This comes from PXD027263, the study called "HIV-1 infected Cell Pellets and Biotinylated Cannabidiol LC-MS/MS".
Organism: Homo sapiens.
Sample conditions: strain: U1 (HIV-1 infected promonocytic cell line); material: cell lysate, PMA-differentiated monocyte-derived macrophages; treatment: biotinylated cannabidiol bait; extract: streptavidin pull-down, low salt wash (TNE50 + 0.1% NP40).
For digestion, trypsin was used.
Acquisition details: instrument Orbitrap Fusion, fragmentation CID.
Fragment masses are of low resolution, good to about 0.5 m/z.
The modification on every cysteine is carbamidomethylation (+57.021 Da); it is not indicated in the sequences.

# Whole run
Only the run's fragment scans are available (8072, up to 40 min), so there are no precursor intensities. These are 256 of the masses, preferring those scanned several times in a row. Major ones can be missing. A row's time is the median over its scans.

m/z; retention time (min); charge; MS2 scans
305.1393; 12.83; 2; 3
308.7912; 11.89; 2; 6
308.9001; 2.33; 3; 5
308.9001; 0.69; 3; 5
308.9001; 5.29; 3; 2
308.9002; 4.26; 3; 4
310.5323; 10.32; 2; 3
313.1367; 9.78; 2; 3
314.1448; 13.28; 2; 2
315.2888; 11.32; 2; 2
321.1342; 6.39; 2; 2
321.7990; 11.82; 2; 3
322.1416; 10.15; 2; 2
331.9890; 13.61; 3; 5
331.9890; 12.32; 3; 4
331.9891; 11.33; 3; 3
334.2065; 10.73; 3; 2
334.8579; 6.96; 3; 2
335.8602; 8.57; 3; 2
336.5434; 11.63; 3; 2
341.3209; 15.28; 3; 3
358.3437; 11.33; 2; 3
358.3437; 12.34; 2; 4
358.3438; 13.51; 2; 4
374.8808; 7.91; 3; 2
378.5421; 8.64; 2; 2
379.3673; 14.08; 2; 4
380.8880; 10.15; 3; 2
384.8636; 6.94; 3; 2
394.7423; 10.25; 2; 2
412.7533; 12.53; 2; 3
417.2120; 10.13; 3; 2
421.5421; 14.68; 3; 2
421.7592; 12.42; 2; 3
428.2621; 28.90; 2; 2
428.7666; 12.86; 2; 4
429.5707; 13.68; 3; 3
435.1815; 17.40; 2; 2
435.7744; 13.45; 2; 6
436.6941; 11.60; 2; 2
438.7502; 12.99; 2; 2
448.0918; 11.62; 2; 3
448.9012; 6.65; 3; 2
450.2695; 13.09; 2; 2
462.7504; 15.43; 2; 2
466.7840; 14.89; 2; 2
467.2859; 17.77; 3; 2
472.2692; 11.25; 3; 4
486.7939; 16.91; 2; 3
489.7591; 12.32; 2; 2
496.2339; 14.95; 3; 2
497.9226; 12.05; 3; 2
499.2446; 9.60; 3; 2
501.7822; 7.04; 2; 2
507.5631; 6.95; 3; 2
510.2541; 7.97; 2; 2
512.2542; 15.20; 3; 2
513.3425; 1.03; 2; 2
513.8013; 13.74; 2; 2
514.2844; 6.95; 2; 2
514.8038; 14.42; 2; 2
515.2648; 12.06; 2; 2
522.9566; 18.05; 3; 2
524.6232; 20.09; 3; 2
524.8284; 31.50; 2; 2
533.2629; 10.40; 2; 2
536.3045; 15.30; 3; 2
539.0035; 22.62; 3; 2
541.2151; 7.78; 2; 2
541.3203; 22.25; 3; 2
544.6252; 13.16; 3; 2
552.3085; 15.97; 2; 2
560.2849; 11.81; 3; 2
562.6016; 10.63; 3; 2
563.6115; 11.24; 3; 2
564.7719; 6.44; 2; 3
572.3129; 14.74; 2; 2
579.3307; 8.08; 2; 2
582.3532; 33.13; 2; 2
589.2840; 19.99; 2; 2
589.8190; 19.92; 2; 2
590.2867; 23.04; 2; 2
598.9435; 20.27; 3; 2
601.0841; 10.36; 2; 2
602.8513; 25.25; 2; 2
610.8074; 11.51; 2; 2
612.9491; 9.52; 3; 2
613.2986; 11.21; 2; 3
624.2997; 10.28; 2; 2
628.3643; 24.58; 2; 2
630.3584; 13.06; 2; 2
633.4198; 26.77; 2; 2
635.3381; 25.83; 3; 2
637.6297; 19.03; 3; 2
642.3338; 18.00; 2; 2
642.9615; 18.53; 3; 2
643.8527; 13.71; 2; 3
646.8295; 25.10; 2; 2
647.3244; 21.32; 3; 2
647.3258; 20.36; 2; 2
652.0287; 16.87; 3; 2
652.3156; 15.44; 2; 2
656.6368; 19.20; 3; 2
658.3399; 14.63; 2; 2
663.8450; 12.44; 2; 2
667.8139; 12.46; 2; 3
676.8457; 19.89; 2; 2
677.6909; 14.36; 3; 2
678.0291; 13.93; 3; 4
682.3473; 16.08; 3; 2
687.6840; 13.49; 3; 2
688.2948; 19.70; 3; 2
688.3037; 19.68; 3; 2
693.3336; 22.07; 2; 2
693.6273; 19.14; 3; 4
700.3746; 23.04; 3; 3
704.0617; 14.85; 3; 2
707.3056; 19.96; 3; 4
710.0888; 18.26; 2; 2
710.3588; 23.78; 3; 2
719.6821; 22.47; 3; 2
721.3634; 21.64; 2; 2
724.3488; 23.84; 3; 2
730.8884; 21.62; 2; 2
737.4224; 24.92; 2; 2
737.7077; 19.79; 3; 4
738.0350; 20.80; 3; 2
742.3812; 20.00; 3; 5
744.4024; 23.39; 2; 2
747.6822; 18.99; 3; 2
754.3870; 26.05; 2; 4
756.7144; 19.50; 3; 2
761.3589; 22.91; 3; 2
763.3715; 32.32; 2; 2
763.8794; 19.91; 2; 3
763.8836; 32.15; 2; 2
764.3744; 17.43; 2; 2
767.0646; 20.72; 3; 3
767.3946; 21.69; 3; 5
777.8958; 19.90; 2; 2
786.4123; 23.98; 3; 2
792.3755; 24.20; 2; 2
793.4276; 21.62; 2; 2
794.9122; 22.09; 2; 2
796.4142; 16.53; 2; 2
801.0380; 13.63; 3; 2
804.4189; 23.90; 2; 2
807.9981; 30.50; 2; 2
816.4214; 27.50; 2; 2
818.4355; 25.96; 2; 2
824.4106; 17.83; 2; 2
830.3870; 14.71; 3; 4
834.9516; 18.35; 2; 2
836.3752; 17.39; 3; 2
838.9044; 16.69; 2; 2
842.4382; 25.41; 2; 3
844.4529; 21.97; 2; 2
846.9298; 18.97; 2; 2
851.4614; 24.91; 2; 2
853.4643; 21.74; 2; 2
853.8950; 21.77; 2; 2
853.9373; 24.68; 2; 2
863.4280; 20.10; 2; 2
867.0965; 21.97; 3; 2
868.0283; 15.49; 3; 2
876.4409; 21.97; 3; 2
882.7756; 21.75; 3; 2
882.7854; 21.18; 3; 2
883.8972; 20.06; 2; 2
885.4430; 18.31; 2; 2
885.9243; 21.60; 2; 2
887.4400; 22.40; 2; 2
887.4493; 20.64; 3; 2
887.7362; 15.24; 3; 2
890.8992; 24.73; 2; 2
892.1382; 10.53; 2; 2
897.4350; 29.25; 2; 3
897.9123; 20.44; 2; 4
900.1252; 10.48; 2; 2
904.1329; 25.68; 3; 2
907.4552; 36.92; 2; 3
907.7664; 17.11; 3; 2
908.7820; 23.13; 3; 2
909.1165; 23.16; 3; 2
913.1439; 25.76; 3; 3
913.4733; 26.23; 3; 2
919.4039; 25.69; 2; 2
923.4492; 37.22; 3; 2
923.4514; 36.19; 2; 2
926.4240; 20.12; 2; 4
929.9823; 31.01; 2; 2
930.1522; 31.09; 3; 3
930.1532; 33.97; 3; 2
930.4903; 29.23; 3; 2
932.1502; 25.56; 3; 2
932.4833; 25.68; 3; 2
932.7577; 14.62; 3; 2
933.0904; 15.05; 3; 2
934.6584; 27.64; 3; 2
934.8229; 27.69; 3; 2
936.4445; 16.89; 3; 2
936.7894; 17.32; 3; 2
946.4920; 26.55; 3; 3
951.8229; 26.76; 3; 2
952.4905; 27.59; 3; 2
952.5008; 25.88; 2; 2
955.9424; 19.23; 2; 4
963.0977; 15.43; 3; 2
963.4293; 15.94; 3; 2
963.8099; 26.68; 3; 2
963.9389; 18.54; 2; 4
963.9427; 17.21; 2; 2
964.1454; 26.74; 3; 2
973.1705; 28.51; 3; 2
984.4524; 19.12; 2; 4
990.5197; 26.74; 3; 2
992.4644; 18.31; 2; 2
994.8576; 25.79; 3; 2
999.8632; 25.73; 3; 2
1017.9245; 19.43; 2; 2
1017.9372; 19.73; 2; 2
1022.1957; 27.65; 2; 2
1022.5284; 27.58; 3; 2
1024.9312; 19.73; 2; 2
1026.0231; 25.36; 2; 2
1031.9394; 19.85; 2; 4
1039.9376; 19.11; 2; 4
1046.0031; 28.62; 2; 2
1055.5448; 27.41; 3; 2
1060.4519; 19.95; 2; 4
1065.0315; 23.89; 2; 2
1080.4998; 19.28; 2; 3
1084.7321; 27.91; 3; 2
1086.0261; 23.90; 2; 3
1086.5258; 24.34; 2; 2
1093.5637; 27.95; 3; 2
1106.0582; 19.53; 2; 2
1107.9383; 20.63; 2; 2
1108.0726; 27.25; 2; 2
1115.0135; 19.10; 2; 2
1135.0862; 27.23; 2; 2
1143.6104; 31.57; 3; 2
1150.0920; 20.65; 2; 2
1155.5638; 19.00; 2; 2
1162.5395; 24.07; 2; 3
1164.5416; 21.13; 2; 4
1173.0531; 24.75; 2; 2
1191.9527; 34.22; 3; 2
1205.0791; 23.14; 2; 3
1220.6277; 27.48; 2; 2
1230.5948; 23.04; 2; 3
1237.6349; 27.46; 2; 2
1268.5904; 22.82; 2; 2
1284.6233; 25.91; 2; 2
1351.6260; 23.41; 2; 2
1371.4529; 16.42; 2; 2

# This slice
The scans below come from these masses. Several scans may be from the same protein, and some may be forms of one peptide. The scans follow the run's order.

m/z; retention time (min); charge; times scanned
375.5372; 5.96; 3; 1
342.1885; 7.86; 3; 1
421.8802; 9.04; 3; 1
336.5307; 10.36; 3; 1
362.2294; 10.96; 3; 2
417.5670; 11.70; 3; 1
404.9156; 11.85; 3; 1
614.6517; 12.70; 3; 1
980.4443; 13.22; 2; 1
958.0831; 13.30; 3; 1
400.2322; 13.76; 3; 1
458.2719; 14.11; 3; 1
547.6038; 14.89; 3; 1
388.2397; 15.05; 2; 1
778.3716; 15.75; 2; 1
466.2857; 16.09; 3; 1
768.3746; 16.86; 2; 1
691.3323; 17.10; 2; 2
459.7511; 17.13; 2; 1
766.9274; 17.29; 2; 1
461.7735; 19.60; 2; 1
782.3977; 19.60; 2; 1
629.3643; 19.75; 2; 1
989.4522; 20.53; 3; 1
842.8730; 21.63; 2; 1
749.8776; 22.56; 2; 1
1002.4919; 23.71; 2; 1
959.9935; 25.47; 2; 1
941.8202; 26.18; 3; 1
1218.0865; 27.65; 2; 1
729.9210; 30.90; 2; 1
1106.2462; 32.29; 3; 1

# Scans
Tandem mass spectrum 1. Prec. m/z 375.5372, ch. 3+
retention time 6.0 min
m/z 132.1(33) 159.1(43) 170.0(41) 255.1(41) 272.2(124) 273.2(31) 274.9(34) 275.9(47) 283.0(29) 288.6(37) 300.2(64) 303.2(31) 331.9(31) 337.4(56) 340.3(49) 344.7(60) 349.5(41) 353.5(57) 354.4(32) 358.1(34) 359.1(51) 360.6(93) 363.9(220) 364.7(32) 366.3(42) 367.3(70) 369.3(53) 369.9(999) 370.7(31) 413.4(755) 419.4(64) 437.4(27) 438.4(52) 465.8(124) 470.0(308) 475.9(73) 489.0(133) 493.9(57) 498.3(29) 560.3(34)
ID: WLHKGEAQR [0.99]
Protein: Cytochrome c oxidase subunit 5B, mitochondrial (COX5B, P10606)
Peak assignments: b2 (300.2); prec-H2O+++ (369.9); y7++ (413.4); b3 (437.4); y8++ (470.0); y5 (560.3)

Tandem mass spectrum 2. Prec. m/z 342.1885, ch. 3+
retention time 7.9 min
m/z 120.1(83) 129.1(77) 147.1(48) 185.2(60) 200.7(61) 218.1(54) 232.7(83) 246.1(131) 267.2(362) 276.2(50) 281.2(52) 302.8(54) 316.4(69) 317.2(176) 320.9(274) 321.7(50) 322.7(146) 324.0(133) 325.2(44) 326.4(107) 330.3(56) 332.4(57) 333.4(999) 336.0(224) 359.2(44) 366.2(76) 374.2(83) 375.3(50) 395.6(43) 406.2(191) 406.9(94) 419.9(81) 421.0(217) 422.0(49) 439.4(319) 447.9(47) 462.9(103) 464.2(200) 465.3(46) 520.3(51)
ID: FKEGVM(+15.99)VAK [0.99]
Protein: Small ribosomal subunit protein eS10 (RPS10, P46783) (or a close relative)
Peak assignments: imm. F (120.1); y1-H2O (129.1); y1 (147.1); y2 (218.1); y4++ (232.7); b2 (276.2); b5++ (281.2); y3 (317.2); y8++ (439.4); y4 (464.2); y4 isotope (465.3)

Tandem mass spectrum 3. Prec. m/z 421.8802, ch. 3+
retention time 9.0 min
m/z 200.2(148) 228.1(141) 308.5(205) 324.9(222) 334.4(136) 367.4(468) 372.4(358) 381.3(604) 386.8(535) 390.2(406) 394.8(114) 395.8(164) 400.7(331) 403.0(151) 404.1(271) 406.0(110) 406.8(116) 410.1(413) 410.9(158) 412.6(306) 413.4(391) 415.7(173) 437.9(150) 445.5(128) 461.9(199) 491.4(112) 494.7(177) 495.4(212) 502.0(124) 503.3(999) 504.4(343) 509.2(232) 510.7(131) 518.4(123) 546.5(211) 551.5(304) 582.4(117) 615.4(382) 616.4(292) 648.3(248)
ID: DKQM(+15.99)ELLENK [0.98]
Protein: Protein HTATIP2 (HTATIP2, Q9BUP3)
Peak assignments: b5++ (324.9); b6++ (381.3); y3 (390.2); b7++ or y7-H2O++ (437.9); y4 (503.3); y4 isotope (504.4); b5 (648.3)

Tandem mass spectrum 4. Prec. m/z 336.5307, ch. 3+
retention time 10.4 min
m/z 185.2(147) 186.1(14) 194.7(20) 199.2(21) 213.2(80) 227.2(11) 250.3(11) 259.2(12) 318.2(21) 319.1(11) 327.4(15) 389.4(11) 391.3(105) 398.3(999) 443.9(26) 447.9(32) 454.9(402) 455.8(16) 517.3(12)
ID: VLYDEIKK [0.50]; else VLYDELKK [0.50]
I/L variants: identical fragment masses.
Protein: ADP/ATP translocase 2 (SLC25A5, P05141) (or a close relative)
Peak assignments, taking the likeliest candidate: a2 (185.2); b2 (213.2); y6++ (398.3); y7++ (454.9)

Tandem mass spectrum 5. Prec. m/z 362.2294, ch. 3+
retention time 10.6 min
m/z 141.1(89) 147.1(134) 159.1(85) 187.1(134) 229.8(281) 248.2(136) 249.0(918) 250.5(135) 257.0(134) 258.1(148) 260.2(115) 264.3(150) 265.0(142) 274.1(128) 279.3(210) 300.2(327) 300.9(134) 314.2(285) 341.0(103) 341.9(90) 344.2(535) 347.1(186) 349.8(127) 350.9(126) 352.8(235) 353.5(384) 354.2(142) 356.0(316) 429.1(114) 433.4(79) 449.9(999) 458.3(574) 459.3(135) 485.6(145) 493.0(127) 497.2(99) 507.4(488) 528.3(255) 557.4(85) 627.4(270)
ID: ADGKGVVVVIK [0.99]
Protein: Large ribosomal subunit protein eL28 (RPL28, P46779)
Peak assignments: y1 (147.1); a2 (159.1); b2 (187.1); y2 (260.2); b6++ (265.0); y5++ (279.3); y9+++ (300.2); b7++ (314.2); b4-H2O (354.2); y9++ (449.9); y4 (458.3); y4 isotope (459.3); y10++ (507.4); b6 (528.3); y5 (557.4); b7 (627.4)

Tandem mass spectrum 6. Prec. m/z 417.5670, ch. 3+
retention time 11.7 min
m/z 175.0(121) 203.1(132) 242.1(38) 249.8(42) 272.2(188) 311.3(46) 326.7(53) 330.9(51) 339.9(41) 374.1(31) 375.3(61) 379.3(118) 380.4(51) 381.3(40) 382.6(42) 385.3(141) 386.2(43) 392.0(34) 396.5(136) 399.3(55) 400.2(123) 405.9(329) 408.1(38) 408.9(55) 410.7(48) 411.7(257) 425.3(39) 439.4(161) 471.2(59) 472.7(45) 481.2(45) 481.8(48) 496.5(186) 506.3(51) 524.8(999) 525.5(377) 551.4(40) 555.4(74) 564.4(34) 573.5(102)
ID: DSGNKPPGLLPR [0.99]
Protein: Glutathione S-transferase kappa 1 (GSTK1, Q9Y2Q3)
Peak assignments: y1 or a2 (175.0); b2 (203.1); b3-H2O (242.1); y2 (272.2); y6++ (326.7); b4 (374.1); y7++ (375.3); y11+++ (379.3); y3 (385.3); y3 isotope (386.2); prec-H2O+++ (411.7); y8++ (439.4); y9++ (496.5); y10++ (524.8); y5 (555.4)

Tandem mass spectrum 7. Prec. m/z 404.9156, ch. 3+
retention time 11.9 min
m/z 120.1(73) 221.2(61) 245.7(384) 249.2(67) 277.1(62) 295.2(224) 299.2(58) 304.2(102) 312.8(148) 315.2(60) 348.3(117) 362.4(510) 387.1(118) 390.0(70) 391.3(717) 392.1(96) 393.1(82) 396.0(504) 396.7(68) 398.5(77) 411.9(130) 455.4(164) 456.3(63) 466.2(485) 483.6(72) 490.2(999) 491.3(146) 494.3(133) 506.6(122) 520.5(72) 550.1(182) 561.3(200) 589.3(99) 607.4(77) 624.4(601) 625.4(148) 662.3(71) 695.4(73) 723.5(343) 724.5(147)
ID: KLITPAVVSER [0.99]
Protein: Small ribosomal subunit protein eS25 (RPS25, P62851)
Peak assignments: y4++ (245.7); b5++ (277.1); y5++ (295.2); y2 (304.2); b6++ (312.8); b7++ (362.4); y3 (391.3); y3 isotope (392.1); b8++ (411.9); b9++ (455.4); b4 (456.3); y4 (490.2); y4 isotope (491.3); y5 (589.3); b6-NH3 (607.4); b6 (624.4); b6 isotope (625.4); b7 (723.5); b7 isotope (724.5)

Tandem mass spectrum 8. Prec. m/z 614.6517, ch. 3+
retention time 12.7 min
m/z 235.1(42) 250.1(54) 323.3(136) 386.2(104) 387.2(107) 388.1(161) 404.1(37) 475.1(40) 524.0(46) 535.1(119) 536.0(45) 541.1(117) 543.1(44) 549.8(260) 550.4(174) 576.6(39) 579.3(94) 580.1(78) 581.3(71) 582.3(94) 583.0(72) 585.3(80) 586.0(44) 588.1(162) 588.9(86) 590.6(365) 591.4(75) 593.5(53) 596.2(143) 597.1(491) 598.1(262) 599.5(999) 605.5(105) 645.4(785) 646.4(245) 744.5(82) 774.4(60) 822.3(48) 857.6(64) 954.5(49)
ID: GASGTREDPNLVPSISNK [0.60]
Protein: Cytochrome c oxidase subunit 5B, mitochondrial (COX5B, P10606), if the peptide is right
Peak assignments: y6++ (323.3); b8++ (388.1); y10++ (535.1); y15+++ (543.1); b11++ (549.8); b12-H2O++ (590.6); b12++ (599.5); y6 (645.4); y6 isotope (646.4); y7 (744.5); b8 (774.4); y9-NH3 (954.5)

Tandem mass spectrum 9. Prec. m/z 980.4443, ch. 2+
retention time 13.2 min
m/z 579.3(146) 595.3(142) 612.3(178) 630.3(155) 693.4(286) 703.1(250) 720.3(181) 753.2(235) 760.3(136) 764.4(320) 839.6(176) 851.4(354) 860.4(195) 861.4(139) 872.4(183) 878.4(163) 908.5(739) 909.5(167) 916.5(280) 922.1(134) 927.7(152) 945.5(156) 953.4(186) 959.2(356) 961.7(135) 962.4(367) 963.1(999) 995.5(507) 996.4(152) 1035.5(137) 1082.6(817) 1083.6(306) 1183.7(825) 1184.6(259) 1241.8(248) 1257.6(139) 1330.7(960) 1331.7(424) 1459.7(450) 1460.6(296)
ID: SENGLEFTSSGSANTETTK [0.99]
Protein: Non-selective voltage-gated ion channel VDAC1 (VDAC1, P21796)
Peak assignments: y5 (579.3); b6-H2O (612.3); b6 (630.3); y6 (693.4); b7-NH3 (760.3); y7 (764.4); y8 (851.4); b8-H2O (860.4); y17++ (872.4); b8 (878.4); y9 (908.5); y9 isotope (909.5); y10 (995.5); y10 isotope (996.4); b10-NH3 (1035.5); y11 (1082.6); y11 isotope (1083.6); y12 (1183.7); y12 isotope (1184.6); y13 (1330.7); y13 isotope (1331.7); y14 (1459.7); y14 isotope (1460.6)

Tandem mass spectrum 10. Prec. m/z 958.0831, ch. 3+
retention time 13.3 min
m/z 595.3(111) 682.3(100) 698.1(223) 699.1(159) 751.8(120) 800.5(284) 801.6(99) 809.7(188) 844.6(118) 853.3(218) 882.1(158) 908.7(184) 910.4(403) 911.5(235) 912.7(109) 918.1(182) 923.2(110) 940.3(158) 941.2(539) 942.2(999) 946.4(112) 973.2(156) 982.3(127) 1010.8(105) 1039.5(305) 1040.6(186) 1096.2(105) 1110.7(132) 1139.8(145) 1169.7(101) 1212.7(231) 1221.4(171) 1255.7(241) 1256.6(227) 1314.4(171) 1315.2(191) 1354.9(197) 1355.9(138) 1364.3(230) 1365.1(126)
ID: SVTREDTGTYTCM(+15.99)VSEEGGNSYGEVK [0.90]
Protein: Junctional adhesion molecule A (F11R, Q9Y624)
Peak assignments: y5 (595.3); y6 (682.3); b14-H2O++ (800.5); b14++ (809.7); y8 (853.3); y16++ (882.1); y9 (910.4); y9 isotope (911.5); b17++ (982.3); b18++ (1010.8); y10 (1039.5); y10 isotope (1040.6); b20++ (1096.2); b10 (1110.7); b21++ (1139.8); b22++ (1221.4); y12 (1255.7); y12 isotope (1256.6); b24++ (1314.4)

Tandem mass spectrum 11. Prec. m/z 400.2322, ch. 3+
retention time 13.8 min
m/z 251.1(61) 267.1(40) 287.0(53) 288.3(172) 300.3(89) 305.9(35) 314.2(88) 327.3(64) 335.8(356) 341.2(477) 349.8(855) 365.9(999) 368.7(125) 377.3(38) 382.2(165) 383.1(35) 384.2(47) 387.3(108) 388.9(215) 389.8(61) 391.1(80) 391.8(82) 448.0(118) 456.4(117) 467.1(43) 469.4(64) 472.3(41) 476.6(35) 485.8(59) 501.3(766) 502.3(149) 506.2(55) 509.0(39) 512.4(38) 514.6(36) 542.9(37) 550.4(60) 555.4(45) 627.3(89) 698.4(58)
ID: WRGNLANVIR [0.99]
Protein: ADP/ATP translocase 2 (SLC25A5, P05141) (or a close relative)
Peak assignments: y2 (288.3); b5++ (314.2); b6++ (349.8); b3-H2O (382.2); b3-H2O isotope (383.1); y3 (387.3); b8++ (456.4); y4 (501.3); y4 isotope (502.3); y5-NH3 (555.4); b5 (627.3); b6 (698.4)

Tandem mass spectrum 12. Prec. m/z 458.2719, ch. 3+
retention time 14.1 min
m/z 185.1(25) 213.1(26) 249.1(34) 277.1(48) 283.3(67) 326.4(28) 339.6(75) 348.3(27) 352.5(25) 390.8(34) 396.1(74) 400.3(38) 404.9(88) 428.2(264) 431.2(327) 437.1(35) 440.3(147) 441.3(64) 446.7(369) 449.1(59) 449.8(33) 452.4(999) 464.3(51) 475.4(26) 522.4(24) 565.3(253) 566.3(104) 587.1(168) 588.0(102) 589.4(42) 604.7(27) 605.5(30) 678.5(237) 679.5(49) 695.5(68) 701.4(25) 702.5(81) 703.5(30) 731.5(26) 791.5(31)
ID: QLRPSLITGIM(+15.99)K [0.75]
Protein: Glutathione S-transferase kappa 1 (GSTK1, Q9Y2Q3), if the peptide is right
Peak assignments: y2-NH3 (277.1); b6++ (348.3); b7++ (404.9); y8-H2O++ or y8-NH3++ (431.2); b8-H2O++ or b8-NH3++ (446.7); prec-H2O+++ (452.4); y4 (464.3); y5 (565.3); y6 (678.5); y6 isotope (679.5); b6 (695.5); y7 (791.5)

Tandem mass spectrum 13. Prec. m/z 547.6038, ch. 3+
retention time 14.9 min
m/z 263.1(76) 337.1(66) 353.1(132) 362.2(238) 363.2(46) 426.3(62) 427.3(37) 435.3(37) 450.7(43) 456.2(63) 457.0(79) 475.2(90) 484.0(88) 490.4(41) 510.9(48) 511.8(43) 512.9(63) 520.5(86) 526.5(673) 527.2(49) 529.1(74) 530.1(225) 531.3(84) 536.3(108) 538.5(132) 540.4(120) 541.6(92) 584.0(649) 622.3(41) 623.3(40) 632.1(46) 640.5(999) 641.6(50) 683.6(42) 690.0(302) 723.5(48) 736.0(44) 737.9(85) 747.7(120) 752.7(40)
ID: M(+15.99)DVISIDKTGENFR [0.99]
Protein: Small ribosomal subunit protein eS4, X isoform (RPS4X, P62701)
Peak assignments: b2 (263.1); b3 (362.2); b3 isotope (363.2); y7++ (426.3); b4 (475.2); y8++ (484.0); y9++ (540.4); y10++ (584.0); y5 (622.3); y11++ (640.5); y12++ (690.0); y6 (723.5); y13++ (747.7)

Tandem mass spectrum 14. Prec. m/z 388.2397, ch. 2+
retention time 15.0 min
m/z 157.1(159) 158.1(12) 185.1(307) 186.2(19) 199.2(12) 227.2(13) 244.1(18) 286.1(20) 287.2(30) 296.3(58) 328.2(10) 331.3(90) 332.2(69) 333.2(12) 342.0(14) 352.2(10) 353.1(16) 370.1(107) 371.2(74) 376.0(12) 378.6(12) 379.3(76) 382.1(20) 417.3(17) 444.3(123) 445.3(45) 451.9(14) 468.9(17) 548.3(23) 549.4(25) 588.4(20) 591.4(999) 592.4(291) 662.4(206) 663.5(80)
ID: IAFLSPK [0.99]
Protein: Protein RER1 (RER1, O15258)
Peak assignments: a2 (157.1); b2 (185.1); y5-H2O++ (287.2); y5++ (296.3); y3 (331.3); prec-H2O++ (379.3); y4 (444.3); b4 (445.3); y5 (591.4); y5 isotope (592.4); y6 (662.4); y6 isotope (663.5)

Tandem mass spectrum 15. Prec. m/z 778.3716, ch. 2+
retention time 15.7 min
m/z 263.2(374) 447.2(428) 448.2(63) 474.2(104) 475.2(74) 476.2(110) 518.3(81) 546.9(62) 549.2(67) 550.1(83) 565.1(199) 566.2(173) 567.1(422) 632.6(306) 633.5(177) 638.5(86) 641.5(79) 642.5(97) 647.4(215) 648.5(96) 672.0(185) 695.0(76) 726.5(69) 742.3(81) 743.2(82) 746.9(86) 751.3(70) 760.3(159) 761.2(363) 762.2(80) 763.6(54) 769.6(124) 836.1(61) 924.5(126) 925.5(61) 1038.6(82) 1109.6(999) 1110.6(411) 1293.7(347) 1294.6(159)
ID: NVLGHM(+15.99)QQGGAPSPF [0.90]
Protein: ATP-dependent 6-phosphofructokinase, platelet type (PFKP, Q01813)
Peak assignments: y2 (263.2); y4 (447.2); y4 isotope (448.2); y5 (518.3); y7 (632.6); b13++ (647.4); y13++ (672.0); y8 (760.3); prec-H2O++ (769.6); b8 (924.5); b8 isotope (925.5); b10 (1038.6); b11 (1109.6); b11 isotope (1110.6); b13 (1293.7); b13 isotope (1294.6)

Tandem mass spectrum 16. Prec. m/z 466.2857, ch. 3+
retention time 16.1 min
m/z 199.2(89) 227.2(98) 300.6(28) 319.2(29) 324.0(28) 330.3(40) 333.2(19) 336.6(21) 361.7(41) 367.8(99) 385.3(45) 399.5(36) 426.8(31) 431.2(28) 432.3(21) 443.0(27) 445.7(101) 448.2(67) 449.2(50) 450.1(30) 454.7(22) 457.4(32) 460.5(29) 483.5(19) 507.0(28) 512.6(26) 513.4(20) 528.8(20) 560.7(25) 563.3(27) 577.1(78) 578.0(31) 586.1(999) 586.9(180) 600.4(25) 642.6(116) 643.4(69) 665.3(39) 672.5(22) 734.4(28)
ID: ILFRPVASQLPR [0.99]
Protein: Prohibitin 1 (PHB1, P35232)
Peak assignments: a2 (199.2); b2 (227.2); y3 (385.3); b9++ (507.0); y10++ (586.1); y5 (600.4); y11++ (642.6)

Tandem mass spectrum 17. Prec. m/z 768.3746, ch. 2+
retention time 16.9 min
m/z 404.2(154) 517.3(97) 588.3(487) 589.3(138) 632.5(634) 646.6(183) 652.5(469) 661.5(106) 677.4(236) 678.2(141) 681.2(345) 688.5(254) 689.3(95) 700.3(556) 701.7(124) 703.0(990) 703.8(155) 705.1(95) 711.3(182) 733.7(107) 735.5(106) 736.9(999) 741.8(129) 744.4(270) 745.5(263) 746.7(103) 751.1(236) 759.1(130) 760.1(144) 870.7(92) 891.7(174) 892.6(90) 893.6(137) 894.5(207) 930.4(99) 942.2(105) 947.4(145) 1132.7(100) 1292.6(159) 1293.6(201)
ID: IEDGNDFGVAIQEK isolated at M+1 [0.90]
Protein: Proteasome activator complex subunit 2 (PSME2, Q9UL46)
Peak assignments: y3 (404.2); y4 (517.3); y5 (588.3); y13++ (711.3); y7 (744.4); prec-H2O++ (759.1); b9-NH3 (930.4); b9 (947.4); y12 (1292.6)

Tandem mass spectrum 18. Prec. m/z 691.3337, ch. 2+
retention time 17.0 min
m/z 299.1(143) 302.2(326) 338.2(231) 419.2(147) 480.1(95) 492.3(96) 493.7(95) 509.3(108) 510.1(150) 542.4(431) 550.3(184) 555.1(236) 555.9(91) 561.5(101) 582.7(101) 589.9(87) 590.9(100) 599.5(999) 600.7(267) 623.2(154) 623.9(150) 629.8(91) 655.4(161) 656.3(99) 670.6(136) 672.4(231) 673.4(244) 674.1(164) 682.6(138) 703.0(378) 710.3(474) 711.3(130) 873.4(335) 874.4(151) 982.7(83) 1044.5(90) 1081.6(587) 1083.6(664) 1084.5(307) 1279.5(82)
ID: LANPLYCPDYR [0.99]
Protein: Cytochrome b-c1 complex subunit 2, mitochondrial (UQCRC2, P22695)
Peak assignments: b3 (299.1); y2 (338.2); b5-NH3 (492.3); y7++ (493.7); b5 (509.3); y8++ (542.4); y4 (550.3); y9++ (599.5); b6-NH3 (655.4); b6 (672.4); prec-H2O++ (682.6); y5 (710.3); y5 isotope (711.3); y6 (873.4); y6 isotope (874.4); b9 (1044.5); y8 (1083.6); y8 isotope (1084.5)

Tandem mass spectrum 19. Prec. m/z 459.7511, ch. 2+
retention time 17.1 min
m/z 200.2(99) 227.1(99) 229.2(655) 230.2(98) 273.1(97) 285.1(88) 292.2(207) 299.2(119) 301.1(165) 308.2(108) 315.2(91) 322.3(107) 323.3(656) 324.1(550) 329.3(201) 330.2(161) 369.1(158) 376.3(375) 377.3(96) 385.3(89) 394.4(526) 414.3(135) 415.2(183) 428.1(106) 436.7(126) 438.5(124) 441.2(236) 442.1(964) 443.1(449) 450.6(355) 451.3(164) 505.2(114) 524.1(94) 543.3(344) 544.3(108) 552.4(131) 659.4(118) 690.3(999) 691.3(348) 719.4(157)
ID: AKVDEFPL [0.99]
Protein: Ribosomal protein uL16-like (RPL10L, Q96L21) (or a close relative)
Peak assignments: b2 (200.2); y2 (229.2); b3 (299.2); y3 (376.3); y3 isotope (377.3); b7++ (394.4); b4 (414.3); prec-H2O++ (450.6); y4 (505.2); b5 (543.3); b5 isotope (544.3); b6 (690.3); b6 isotope (691.3); y6 (719.4)

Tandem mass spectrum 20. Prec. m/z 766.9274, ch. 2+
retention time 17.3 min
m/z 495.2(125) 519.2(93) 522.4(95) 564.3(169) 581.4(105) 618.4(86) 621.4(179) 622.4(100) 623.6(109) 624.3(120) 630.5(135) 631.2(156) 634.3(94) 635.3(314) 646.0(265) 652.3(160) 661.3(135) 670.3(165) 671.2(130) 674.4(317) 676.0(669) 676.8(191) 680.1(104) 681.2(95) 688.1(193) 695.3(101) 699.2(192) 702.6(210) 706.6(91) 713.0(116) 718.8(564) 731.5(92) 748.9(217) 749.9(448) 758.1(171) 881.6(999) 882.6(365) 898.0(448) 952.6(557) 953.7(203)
ID: ANGPQIAPPNAILEK [0.90]
Protein: Ceramide synthase 6 (CERS6, Q6ZMG9)
Peak assignments: b6-NH3 (564.3); b6 (581.4); b7-H2O (634.3); y12++ (646.0); b7 (652.3); y13++ (674.4); b8-H2O or y14++ (731.5); prec-H2O++ (758.1); y8 (881.6); y8 isotope (882.6); y9 (952.6); y9 isotope (953.7)

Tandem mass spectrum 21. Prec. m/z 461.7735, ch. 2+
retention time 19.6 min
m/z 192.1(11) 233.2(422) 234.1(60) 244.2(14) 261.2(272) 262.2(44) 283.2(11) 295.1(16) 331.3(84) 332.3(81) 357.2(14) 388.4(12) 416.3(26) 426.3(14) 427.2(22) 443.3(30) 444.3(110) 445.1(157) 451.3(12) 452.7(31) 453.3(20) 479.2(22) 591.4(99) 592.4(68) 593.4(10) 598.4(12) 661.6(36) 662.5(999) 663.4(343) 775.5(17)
Relative to scan 14, the neutral mass is about 147.07 Da heavier. Shared peaks include that scan's y3, y4, y5 and y6. Shifted by that mass: that scan's b2 to 332.3 (b3 here), b4 to 592.4 (b5 here).
ID: FIAFLSPK [0.99]
Protein: Protein RER1 (RER1, O15258)
Peak assignments: a2 (233.2); y2 (244.2); b2 (261.2); y3 (331.3); b3 (332.3); y4-H2O (426.3); y4 (444.3); prec-H2O++ (452.7); b4 (479.2); y5 (591.4); b5 (592.4); b5 isotope (593.4); y6 (662.5); y6 isotope (663.4)

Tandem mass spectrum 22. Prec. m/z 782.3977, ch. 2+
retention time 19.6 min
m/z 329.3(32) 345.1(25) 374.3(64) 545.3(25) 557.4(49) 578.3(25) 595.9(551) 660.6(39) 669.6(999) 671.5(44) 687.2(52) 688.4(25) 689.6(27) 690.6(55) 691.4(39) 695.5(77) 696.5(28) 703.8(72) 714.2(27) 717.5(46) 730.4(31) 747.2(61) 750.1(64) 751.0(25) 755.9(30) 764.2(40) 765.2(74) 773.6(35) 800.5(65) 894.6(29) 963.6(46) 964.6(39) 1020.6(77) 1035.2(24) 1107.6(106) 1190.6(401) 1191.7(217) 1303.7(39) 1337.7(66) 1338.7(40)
ID: LIFPEGTDLTENSK [0.75]
Protein: Lysocardiolipin acyltransferase 1 (LCLAT1, Q6UWP7), if the peptide is right
Peak assignments: b3 (374.3); y5 (578.3); y11++ (595.9); y12++ (669.6); prec-H2O++ (773.6); y11 (1190.6); y11 isotope (1191.7); y12 (1337.7); y12 isotope (1338.7)

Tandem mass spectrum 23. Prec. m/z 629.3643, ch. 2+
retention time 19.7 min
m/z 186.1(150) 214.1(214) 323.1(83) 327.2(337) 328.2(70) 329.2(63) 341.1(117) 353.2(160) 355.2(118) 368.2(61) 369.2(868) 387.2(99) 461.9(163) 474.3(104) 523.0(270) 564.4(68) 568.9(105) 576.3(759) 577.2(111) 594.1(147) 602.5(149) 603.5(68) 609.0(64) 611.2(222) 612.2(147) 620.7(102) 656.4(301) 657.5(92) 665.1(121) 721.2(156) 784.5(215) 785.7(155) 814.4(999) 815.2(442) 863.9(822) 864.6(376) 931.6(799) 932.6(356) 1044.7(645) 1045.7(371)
ID: NVIFQPVAELK [0.90]
Protein: ATP-dependent 6-phosphofructokinase, platelet type (PFKP, Q01813)
Peak assignments: a2 (186.1); b2 (214.1); b3 (327.2); b4 (474.3); y9++ (523.0); b5 (602.5); b5 isotope (603.5); prec-H2O++ (620.7); y6 (656.4); y6 isotope (657.5); y7 (784.5); y8 (931.6); y8 isotope (932.6); y9 (1044.7); y9 isotope (1045.7)

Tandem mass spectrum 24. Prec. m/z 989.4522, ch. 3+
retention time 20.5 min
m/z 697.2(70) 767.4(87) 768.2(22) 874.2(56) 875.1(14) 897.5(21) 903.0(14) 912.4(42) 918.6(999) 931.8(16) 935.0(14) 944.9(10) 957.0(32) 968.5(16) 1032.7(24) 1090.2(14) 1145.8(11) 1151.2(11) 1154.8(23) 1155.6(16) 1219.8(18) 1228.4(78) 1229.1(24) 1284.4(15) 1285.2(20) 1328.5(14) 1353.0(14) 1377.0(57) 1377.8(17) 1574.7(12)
ID: VDPSLM(+15.99)EDSDDGPSLPTKQNEEFRPF [0.90]
Protein: Protein RER1 (RER1, O15258)
Peak assignments: y11++ (697.2); y15++ (874.2); y24+++ (918.6); y18++ (1032.7); y20++ (1154.8); y21++ (1228.4); y24++ (1377.0); b15 (1574.7)

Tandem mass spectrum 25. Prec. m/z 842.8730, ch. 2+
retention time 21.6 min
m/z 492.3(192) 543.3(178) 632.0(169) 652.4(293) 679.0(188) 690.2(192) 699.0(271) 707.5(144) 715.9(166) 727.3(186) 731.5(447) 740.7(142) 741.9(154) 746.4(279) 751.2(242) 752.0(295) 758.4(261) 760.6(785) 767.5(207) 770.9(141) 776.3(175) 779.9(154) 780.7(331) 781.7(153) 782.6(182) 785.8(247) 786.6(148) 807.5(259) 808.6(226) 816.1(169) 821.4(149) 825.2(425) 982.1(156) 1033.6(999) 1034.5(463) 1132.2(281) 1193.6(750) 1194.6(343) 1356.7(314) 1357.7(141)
ID: SGLAYCPNDYHQLF [0.80]
Protein: Leupaxin (LPXN, O60711), if the peptide is right
Peak assignments: b5 (492.3); b6 (652.4); y10++ (679.0); y5 (707.5); b13++ (760.6); y12++ (770.9); y8 (1033.6); y8 isotope (1034.5); y9 (1193.6); y9 isotope (1194.6); y10 (1356.7); y10 isotope (1357.7)

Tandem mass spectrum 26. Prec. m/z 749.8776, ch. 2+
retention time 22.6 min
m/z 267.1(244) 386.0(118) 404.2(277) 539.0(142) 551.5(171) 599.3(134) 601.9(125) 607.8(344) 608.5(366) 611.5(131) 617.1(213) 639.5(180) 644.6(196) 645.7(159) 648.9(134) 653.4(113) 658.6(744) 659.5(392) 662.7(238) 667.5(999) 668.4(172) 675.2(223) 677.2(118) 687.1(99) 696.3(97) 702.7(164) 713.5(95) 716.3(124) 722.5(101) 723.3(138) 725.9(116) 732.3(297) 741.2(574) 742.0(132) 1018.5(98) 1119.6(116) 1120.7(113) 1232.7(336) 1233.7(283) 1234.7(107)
ID: NASEM(+15.99)IDKLTLTF [0.98]
Protein: ATP synthase F(1) complex subunit gamma, mitochondrial (ATP5F1C, P36542)
Peak assignments: y2 (267.1); b11++ (617.1); b12++ (667.5); y6 (722.5); prec-H2O++ (741.2); b9 (1018.5); b10 (1119.6); b11 (1232.7); b11 isotope (1233.7)

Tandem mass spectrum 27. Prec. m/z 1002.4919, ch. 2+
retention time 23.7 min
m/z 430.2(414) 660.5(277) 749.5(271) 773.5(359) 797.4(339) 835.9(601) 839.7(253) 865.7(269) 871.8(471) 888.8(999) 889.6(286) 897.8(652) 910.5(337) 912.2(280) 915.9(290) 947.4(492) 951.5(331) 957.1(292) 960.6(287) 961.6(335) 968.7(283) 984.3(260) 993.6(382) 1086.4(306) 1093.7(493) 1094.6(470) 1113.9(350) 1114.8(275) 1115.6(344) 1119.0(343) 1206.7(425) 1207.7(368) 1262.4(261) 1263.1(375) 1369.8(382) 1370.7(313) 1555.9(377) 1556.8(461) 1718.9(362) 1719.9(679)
ID: HFYWYLTNEGIQYLR isolated at M+1 [0.60]; else HFYWYLTN(+0.98)EGIQYLR [0.20]; else HFYWYLTNEGIQ(+0.98)YLR [0.05]
Protein: Small ribosomal subunit protein eS10 (RPS10, P46783)
Peak assignments, taking the likeliest candidate: b3-H2O (430.2); y6 (749.5); b5 (797.4); b6 (910.5); y9 (1093.7); y10 (1206.7); y10 isotope (1207.7); y11 (1369.8); y11 isotope (1370.7); y12 (1555.9); y13 (1718.9)

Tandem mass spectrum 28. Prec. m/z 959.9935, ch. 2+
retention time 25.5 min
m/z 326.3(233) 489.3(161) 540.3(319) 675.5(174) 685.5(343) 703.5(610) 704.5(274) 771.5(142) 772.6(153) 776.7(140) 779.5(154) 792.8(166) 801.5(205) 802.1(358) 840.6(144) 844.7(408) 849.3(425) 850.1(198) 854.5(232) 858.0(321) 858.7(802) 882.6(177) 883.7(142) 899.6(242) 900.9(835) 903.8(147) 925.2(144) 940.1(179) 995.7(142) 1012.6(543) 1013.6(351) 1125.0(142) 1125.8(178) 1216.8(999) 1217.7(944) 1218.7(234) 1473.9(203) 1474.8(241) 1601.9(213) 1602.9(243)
ID: YPIDTLPTSKEDLQLW [0.80]
Protein: Lysocardiolipin acyltransferase 1 (LCLAT1, Q6UWP7), if the peptide is right
Peak assignments: b4 (489.3); a6 (675.5); b6-H2O (685.5); b6 (703.5); b6 isotope (704.5); a7 (772.6); b14++ (801.5); b15++ (858.0); y10 (1216.8); y10 isotope (1217.7); b13 (1473.9); b14 (1601.9); b14 isotope (1602.9)

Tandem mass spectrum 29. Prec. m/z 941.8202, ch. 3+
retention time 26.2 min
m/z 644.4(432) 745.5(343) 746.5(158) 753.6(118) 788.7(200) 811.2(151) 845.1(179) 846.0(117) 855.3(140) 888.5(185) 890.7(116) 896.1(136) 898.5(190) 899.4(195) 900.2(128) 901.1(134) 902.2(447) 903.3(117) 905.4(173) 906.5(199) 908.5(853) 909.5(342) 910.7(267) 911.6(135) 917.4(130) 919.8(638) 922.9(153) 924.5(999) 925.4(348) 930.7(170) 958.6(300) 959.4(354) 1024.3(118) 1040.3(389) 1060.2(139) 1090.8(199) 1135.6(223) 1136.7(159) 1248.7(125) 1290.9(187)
ID: ENIPLKLSEDCLYLNIYTPADLTK [0.90]
Protein: Liver carboxylesterase 1 (CES1, P23141) (or a close relative)
Peak assignments: y6 (644.4); y7 (745.5); y7 isotope (746.5); b13++ (788.7); b14++ (845.1); b15++ (902.2); y8 (908.5); y8 isotope (909.5); b16++ (958.6); b17++ (1040.3); b18++ (1090.8); y10 (1135.6); y10 isotope (1136.7); y11 (1248.7); y22++ (1290.9)

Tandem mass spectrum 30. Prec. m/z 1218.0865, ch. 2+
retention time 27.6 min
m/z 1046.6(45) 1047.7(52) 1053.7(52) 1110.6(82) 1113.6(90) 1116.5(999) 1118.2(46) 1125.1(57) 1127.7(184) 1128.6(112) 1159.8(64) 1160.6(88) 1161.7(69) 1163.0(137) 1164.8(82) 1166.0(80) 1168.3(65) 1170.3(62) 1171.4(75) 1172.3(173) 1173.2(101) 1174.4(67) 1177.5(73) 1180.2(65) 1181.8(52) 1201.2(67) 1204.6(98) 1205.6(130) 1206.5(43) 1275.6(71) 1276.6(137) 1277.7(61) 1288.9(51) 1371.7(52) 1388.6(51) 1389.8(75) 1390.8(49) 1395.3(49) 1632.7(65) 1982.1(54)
ID: GALVLGYEGWLAGYQM(+15.99)N(+0.98)FETAK [0.40]; else GALVLGYEGWLAGYQ(+0.98)M(+15.99)NFETAK [0.40]
These differ only in where the modification sits.
Protein: Non-selective voltage-gated ion channel VDAC1 (VDAC1, P21796)
Peak assignments, taking the likeliest candidate: b10 (1046.6); b11 (1159.8); y10 (1205.6); y10 isotope (1206.5); y11 (1276.6); y11 isotope (1277.7); y12-H2O (1371.7); y12 (1389.8); y12 isotope (1390.8); y14 (1632.7); y17 (1982.1)

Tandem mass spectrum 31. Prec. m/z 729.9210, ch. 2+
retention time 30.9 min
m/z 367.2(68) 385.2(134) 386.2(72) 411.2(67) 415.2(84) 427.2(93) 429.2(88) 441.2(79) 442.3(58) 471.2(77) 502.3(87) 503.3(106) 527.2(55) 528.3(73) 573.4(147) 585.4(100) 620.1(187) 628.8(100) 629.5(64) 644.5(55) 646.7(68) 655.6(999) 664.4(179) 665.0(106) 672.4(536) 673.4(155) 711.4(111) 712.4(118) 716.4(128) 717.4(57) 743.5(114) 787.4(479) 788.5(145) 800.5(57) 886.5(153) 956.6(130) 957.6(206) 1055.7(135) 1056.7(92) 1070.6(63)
ID: FGLALAVAGGVVNSAL [0.99]
Protein: Prohibitin 1 (PHB1, P35232)
Peak assignments: b5 (502.3); y5 (503.3); b6 (573.4); a7 (644.5); b7 (672.4); b7 isotope (673.4); y8 (716.4); y8 isotope (717.4); b8 (743.5); y9 (787.4); y9 isotope (788.5); b9 (800.5); y10 (886.5); b11 (956.6); y11 (957.6); b12 (1055.7); b12 isotope (1056.7); y12 (1070.6)

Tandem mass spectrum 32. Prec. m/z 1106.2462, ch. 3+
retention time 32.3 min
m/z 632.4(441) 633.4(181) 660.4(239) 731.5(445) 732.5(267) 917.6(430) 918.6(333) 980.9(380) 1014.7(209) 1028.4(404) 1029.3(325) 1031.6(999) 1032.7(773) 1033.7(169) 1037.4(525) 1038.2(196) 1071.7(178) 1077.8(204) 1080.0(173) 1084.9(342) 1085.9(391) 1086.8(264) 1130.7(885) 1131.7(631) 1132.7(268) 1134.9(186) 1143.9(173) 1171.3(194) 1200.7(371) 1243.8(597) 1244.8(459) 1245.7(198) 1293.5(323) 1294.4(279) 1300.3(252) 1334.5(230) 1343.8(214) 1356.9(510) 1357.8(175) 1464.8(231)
ID: YTLNILEEIGGGQKVN(+0.98)DDIIVNWVNETLR [0.35]; else YTLNILEEIGGGQ(+0.98)KVNDDIIVNWVNETLR [0.30]; else YTLNILEEIGGGQKVNDDIIVN(+0.98)WVNETLR [0.15]
These differ only in where the modification sits.
Protein: Plastin-2 (LCP1, P13796), if the peptide is right
Peak assignments, taking the likeliest candidate: y5 (632.4); y5 isotope (633.4); y6 (731.5); y6 isotope (732.5); y7 (917.6); y26+++ or b18++ (980.9); y8 (1031.6); y8 isotope (1032.7); b19++ (1037.4); b9-H2O (1071.7); y9 (1130.7); y9 isotope (1131.7); b21-H2O++ (1134.9); b21++ (1143.9); y21++ (1171.3); b22++ (1200.7); y10 (1243.8); y10 isotope (1244.8); b23++ (1293.5); y23++ (1300.3); b24-H2O++ (1334.5); y11 (1356.9); y11 isotope (1357.8); b26++ (1464.8)

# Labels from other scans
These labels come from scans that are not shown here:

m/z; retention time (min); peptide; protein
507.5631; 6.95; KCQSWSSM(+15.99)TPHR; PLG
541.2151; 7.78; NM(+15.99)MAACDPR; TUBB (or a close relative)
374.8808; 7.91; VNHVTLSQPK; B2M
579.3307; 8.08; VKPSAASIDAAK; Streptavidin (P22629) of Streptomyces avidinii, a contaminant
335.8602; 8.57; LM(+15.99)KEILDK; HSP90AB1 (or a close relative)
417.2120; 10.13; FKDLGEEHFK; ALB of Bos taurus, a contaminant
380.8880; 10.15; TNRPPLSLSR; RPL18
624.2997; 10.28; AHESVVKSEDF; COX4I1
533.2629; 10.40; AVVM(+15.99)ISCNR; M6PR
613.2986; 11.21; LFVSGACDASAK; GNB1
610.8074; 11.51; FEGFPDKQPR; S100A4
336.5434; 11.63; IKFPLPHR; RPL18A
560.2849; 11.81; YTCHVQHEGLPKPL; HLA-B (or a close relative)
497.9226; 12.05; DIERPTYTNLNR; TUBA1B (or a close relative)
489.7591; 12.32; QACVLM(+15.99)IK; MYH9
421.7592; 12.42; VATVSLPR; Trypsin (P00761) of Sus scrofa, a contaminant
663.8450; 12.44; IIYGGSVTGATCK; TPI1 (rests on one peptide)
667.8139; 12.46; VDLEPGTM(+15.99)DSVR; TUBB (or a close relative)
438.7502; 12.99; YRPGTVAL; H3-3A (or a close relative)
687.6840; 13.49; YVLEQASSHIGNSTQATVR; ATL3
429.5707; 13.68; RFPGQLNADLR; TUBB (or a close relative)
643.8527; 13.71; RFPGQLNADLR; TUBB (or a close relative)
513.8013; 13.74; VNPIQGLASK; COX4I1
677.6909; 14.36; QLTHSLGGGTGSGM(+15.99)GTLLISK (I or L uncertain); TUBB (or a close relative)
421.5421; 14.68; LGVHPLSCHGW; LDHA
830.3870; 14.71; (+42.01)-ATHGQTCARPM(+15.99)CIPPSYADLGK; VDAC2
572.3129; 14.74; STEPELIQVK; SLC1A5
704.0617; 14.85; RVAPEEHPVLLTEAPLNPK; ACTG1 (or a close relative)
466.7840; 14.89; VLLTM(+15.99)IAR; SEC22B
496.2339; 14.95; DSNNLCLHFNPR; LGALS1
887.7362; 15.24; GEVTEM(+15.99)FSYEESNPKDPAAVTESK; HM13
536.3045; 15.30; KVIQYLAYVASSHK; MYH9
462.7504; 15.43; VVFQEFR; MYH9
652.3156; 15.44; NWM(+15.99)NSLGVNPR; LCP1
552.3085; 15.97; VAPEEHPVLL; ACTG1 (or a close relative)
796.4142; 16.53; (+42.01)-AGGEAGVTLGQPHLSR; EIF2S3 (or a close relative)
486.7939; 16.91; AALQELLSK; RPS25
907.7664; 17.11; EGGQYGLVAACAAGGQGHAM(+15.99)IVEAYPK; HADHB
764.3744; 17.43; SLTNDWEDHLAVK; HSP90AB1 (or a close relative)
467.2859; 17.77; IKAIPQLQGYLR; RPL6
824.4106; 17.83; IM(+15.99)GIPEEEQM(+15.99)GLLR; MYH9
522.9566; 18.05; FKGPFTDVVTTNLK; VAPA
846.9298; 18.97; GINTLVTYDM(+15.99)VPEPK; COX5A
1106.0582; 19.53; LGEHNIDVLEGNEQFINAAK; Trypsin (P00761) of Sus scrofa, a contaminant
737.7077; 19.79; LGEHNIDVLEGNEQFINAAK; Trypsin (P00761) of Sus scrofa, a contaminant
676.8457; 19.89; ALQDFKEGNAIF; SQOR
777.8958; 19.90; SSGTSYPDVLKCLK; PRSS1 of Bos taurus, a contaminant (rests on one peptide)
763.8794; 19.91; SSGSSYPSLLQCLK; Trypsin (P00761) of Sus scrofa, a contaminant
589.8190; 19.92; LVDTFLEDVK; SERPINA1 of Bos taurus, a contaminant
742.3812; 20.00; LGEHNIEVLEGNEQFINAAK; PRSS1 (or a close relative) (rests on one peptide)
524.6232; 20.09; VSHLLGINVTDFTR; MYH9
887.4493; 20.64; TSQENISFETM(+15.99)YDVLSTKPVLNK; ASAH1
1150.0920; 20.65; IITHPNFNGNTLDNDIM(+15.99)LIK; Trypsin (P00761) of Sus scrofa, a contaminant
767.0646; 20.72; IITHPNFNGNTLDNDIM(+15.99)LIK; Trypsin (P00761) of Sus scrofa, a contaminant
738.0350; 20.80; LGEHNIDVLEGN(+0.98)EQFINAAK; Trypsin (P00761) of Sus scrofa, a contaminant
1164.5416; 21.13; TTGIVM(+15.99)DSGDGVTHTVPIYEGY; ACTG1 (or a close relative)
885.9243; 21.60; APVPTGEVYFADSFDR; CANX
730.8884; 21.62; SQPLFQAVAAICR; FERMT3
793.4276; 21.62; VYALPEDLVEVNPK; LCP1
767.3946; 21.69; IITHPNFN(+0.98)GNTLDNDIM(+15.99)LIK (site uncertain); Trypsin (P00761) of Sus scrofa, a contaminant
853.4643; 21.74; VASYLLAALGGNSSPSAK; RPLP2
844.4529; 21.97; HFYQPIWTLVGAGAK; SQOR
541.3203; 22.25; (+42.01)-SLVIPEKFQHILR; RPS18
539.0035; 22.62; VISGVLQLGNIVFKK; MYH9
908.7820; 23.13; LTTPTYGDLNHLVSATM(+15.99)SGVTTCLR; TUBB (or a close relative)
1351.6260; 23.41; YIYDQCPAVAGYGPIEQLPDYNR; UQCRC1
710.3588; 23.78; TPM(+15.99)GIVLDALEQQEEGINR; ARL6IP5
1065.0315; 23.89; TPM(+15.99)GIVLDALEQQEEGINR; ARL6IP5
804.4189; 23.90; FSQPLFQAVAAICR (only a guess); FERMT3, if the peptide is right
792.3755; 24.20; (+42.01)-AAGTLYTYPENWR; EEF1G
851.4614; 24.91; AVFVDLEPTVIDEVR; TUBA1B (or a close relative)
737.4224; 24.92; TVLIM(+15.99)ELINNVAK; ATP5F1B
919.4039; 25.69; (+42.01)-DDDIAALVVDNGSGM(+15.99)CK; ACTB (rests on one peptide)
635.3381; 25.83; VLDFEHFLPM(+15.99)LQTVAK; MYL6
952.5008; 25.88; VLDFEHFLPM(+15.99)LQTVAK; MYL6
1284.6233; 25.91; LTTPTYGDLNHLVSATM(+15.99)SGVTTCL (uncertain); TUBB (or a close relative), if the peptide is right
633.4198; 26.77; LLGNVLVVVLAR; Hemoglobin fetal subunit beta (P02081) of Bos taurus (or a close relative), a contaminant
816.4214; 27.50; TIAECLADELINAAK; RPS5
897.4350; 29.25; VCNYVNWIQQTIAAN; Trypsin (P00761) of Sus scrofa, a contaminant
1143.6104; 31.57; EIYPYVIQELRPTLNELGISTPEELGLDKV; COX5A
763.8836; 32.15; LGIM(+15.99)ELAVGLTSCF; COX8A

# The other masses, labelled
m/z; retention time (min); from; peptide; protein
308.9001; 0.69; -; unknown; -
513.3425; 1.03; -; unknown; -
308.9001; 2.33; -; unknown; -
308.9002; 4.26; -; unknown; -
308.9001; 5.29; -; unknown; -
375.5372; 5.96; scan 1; WLHKGEAQR; COX5B
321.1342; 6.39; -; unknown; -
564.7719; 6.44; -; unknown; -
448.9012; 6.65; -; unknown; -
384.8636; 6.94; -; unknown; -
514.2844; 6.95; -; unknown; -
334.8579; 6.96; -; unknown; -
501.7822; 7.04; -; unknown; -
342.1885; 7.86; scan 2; FKEGVM(+15.99)VAK; RPS10 (or a close relative)
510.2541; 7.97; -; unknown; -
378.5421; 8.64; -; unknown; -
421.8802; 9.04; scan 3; DKQM(+15.99)ELLENK; HTATIP2
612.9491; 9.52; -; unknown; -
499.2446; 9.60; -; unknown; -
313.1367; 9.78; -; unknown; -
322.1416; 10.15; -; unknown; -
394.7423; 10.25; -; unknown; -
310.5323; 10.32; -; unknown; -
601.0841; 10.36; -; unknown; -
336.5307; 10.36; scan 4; VLYDEIKK (I or L uncertain); SLC25A5 (or a close relative)
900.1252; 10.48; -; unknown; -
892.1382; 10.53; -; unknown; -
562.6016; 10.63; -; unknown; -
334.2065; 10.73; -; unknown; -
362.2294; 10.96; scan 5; ADGKGVVVVIK; RPL28
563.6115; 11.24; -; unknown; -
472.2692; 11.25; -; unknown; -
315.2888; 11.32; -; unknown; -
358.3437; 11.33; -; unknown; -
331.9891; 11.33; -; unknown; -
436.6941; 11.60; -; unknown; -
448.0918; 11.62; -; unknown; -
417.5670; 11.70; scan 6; DSGNKPPGLLPR; GSTK1
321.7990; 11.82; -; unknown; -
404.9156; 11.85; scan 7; KLITPAVVSER; RPS25
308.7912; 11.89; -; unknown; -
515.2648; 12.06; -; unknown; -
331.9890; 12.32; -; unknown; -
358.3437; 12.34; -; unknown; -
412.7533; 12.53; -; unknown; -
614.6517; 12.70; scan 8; GASGTREDPNLVPSISNK (uncertain); COX5B, if the peptide is right
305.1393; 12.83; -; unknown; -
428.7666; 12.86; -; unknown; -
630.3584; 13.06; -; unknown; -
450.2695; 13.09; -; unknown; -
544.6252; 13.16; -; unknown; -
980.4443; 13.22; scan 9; SENGLEFTSSGSANTETTK; VDAC1
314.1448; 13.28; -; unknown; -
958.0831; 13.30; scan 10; SVTREDTGTYTCM(+15.99)VSEEGGNSYGEVK; F11R
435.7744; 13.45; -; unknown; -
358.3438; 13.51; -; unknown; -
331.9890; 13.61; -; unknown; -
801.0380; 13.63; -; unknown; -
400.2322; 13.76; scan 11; WRGNLANVIR; SLC25A5 (or a close relative)
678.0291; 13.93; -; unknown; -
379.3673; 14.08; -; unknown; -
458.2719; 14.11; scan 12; QLRPSLITGIM(+15.99)K (uncertain); GSTK1, if the peptide is right
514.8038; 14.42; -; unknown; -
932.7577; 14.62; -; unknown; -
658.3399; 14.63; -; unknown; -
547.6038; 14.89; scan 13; M(+15.99)DVISIDKTGENFR; RPS4X
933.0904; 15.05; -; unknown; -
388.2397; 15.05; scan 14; IAFLSPK; RER1
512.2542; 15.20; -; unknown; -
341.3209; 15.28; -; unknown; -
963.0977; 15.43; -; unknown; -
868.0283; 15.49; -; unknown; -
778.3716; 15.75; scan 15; NVLGHM(+15.99)QQGGAPSPF; PFKP
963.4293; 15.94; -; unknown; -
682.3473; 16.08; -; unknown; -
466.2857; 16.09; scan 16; ILFRPVASQLPR; PHB1
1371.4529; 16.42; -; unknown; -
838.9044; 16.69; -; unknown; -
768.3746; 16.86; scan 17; IEDGNDFGVAIQEK isolated at M+1; PSME2
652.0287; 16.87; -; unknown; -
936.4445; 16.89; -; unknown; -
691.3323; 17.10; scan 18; LANPLYCPDYR; UQCRC2
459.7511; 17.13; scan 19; AKVDEFPL; RPL10L (or a close relative)
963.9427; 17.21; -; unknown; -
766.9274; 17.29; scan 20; ANGPQIAPPNAILEK; CERS6
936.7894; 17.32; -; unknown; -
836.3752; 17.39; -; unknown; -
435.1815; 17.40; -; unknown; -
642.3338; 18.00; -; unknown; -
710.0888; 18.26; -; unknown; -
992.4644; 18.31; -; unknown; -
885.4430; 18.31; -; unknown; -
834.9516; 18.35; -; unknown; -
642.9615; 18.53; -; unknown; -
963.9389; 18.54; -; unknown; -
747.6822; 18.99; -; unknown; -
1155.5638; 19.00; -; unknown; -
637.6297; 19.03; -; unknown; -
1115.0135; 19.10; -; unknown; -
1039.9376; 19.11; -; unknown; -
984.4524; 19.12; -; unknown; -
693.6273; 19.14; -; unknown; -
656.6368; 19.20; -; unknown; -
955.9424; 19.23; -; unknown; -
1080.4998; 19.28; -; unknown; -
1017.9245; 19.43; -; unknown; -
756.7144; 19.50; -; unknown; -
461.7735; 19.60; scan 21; FIAFLSPK; RER1
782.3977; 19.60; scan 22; LIFPEGTDLTENSK (uncertain); LCLAT1, if the peptide is right
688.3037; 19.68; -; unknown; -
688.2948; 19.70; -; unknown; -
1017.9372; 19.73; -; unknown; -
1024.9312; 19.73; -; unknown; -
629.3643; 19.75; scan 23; NVIFQPVAELK; PFKP
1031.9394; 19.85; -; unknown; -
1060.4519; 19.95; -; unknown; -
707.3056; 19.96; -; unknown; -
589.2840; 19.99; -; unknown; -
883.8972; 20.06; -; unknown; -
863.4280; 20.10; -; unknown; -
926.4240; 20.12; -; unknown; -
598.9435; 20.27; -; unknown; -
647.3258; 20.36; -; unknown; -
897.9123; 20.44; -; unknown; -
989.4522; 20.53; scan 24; VDPSLM(+15.99)EDSDDGPSLPTKQNEEFRPF; RER1
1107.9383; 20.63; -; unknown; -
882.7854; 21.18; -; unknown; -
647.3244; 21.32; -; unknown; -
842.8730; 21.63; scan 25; SGLAYCPNDYHQLF (uncertain); LPXN, if the peptide is right
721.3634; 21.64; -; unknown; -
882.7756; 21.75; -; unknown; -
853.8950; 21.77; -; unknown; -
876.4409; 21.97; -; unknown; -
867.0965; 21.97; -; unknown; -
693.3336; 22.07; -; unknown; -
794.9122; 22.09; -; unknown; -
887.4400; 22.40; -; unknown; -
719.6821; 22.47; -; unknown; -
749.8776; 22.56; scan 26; NASEM(+15.99)IDKLTLTF; ATP5F1C
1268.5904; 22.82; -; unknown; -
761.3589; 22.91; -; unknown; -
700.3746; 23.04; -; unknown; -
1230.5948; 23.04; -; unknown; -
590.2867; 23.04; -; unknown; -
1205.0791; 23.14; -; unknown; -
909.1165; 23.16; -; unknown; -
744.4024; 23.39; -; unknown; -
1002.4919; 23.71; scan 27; HFYWYLTNEGIQYLR isolated at M+1 (modification uncertain); RPS10
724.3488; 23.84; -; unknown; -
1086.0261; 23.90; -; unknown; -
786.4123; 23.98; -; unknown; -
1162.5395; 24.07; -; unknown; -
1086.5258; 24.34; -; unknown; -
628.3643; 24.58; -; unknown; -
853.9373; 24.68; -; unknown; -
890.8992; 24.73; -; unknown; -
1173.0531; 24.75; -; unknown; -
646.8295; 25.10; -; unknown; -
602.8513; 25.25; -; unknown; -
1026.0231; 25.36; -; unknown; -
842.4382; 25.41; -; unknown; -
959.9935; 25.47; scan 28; YPIDTLPTSKEDLQLW (uncertain); LCLAT1, if the peptide is right
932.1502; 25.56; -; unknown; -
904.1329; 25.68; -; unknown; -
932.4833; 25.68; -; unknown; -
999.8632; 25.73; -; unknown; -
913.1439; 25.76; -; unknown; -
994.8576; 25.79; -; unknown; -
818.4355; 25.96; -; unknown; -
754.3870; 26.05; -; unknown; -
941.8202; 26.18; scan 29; ENIPLKLSEDCLYLNIYTPADLTK; CES1 (or a close relative)
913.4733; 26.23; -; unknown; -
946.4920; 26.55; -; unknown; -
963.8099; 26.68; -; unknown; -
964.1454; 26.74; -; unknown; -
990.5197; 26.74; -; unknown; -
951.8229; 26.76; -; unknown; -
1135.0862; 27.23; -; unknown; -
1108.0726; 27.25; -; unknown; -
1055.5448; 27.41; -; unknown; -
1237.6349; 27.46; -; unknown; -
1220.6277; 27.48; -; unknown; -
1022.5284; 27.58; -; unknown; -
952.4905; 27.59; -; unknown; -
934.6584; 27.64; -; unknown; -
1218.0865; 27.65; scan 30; GALVLGYEGWLAGYQM(+15.99)N(+0.98)FETAK (site uncertain); VDAC1
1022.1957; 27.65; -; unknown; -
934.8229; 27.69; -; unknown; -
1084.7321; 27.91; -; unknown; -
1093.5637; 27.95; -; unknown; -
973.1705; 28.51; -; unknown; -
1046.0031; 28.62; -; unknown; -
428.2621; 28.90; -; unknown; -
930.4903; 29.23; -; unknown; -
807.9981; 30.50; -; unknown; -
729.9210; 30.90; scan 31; FGLALAVAGGVVNSAL; PHB1
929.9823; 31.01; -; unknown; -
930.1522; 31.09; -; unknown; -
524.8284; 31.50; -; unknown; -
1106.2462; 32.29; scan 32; YTLNILEEIGGGQKVN(+0.98)DDIIVNWVNETLR (only a guess); LCP1, if the peptide is right
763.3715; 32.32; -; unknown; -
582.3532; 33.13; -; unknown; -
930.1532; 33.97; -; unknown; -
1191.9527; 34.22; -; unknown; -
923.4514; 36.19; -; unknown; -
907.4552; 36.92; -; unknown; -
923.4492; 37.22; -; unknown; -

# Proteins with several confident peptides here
- Scans 2 and 27: 2 peptides of Small ribosomal subunit protein eS10 (RPS10, P46783). These scans cover residues 16-24 and 66-80 of its 165 residues. 1 of the peptides could also come from a close relative.
- Scans 4 and 11: 2 peptides of ADP/ATP translocase 2 (SLC25A5, P05141). These scans cover residues 71-80 and 289-296 of its 298 residues. Each could also come from a close relative.
- Scans 9 and 30: 2 peptides of Non-selective voltage-gated ion channel VDAC1 (VDAC1, P21796). These scans cover residues 35-53 and 140-161 of its 283 residues.
- Scans 14, 21 and 24: 3 peptides of Protein RER1 (RER1, O15258). These scans cover residues 79-112 of its 196 residues.
- Scans 15 and 23: 2 peptides of ATP-dependent 6-phosphofructokinase, platelet type (PFKP, Q01813). These scans cover residues 667-681 and 726-736 of its 784 residues.
- Scans 16 and 31: 2 peptides of Prohibitin 1 (PHB1, P35232). These scans cover residues 12-27 and 94-105 of its 272 residues.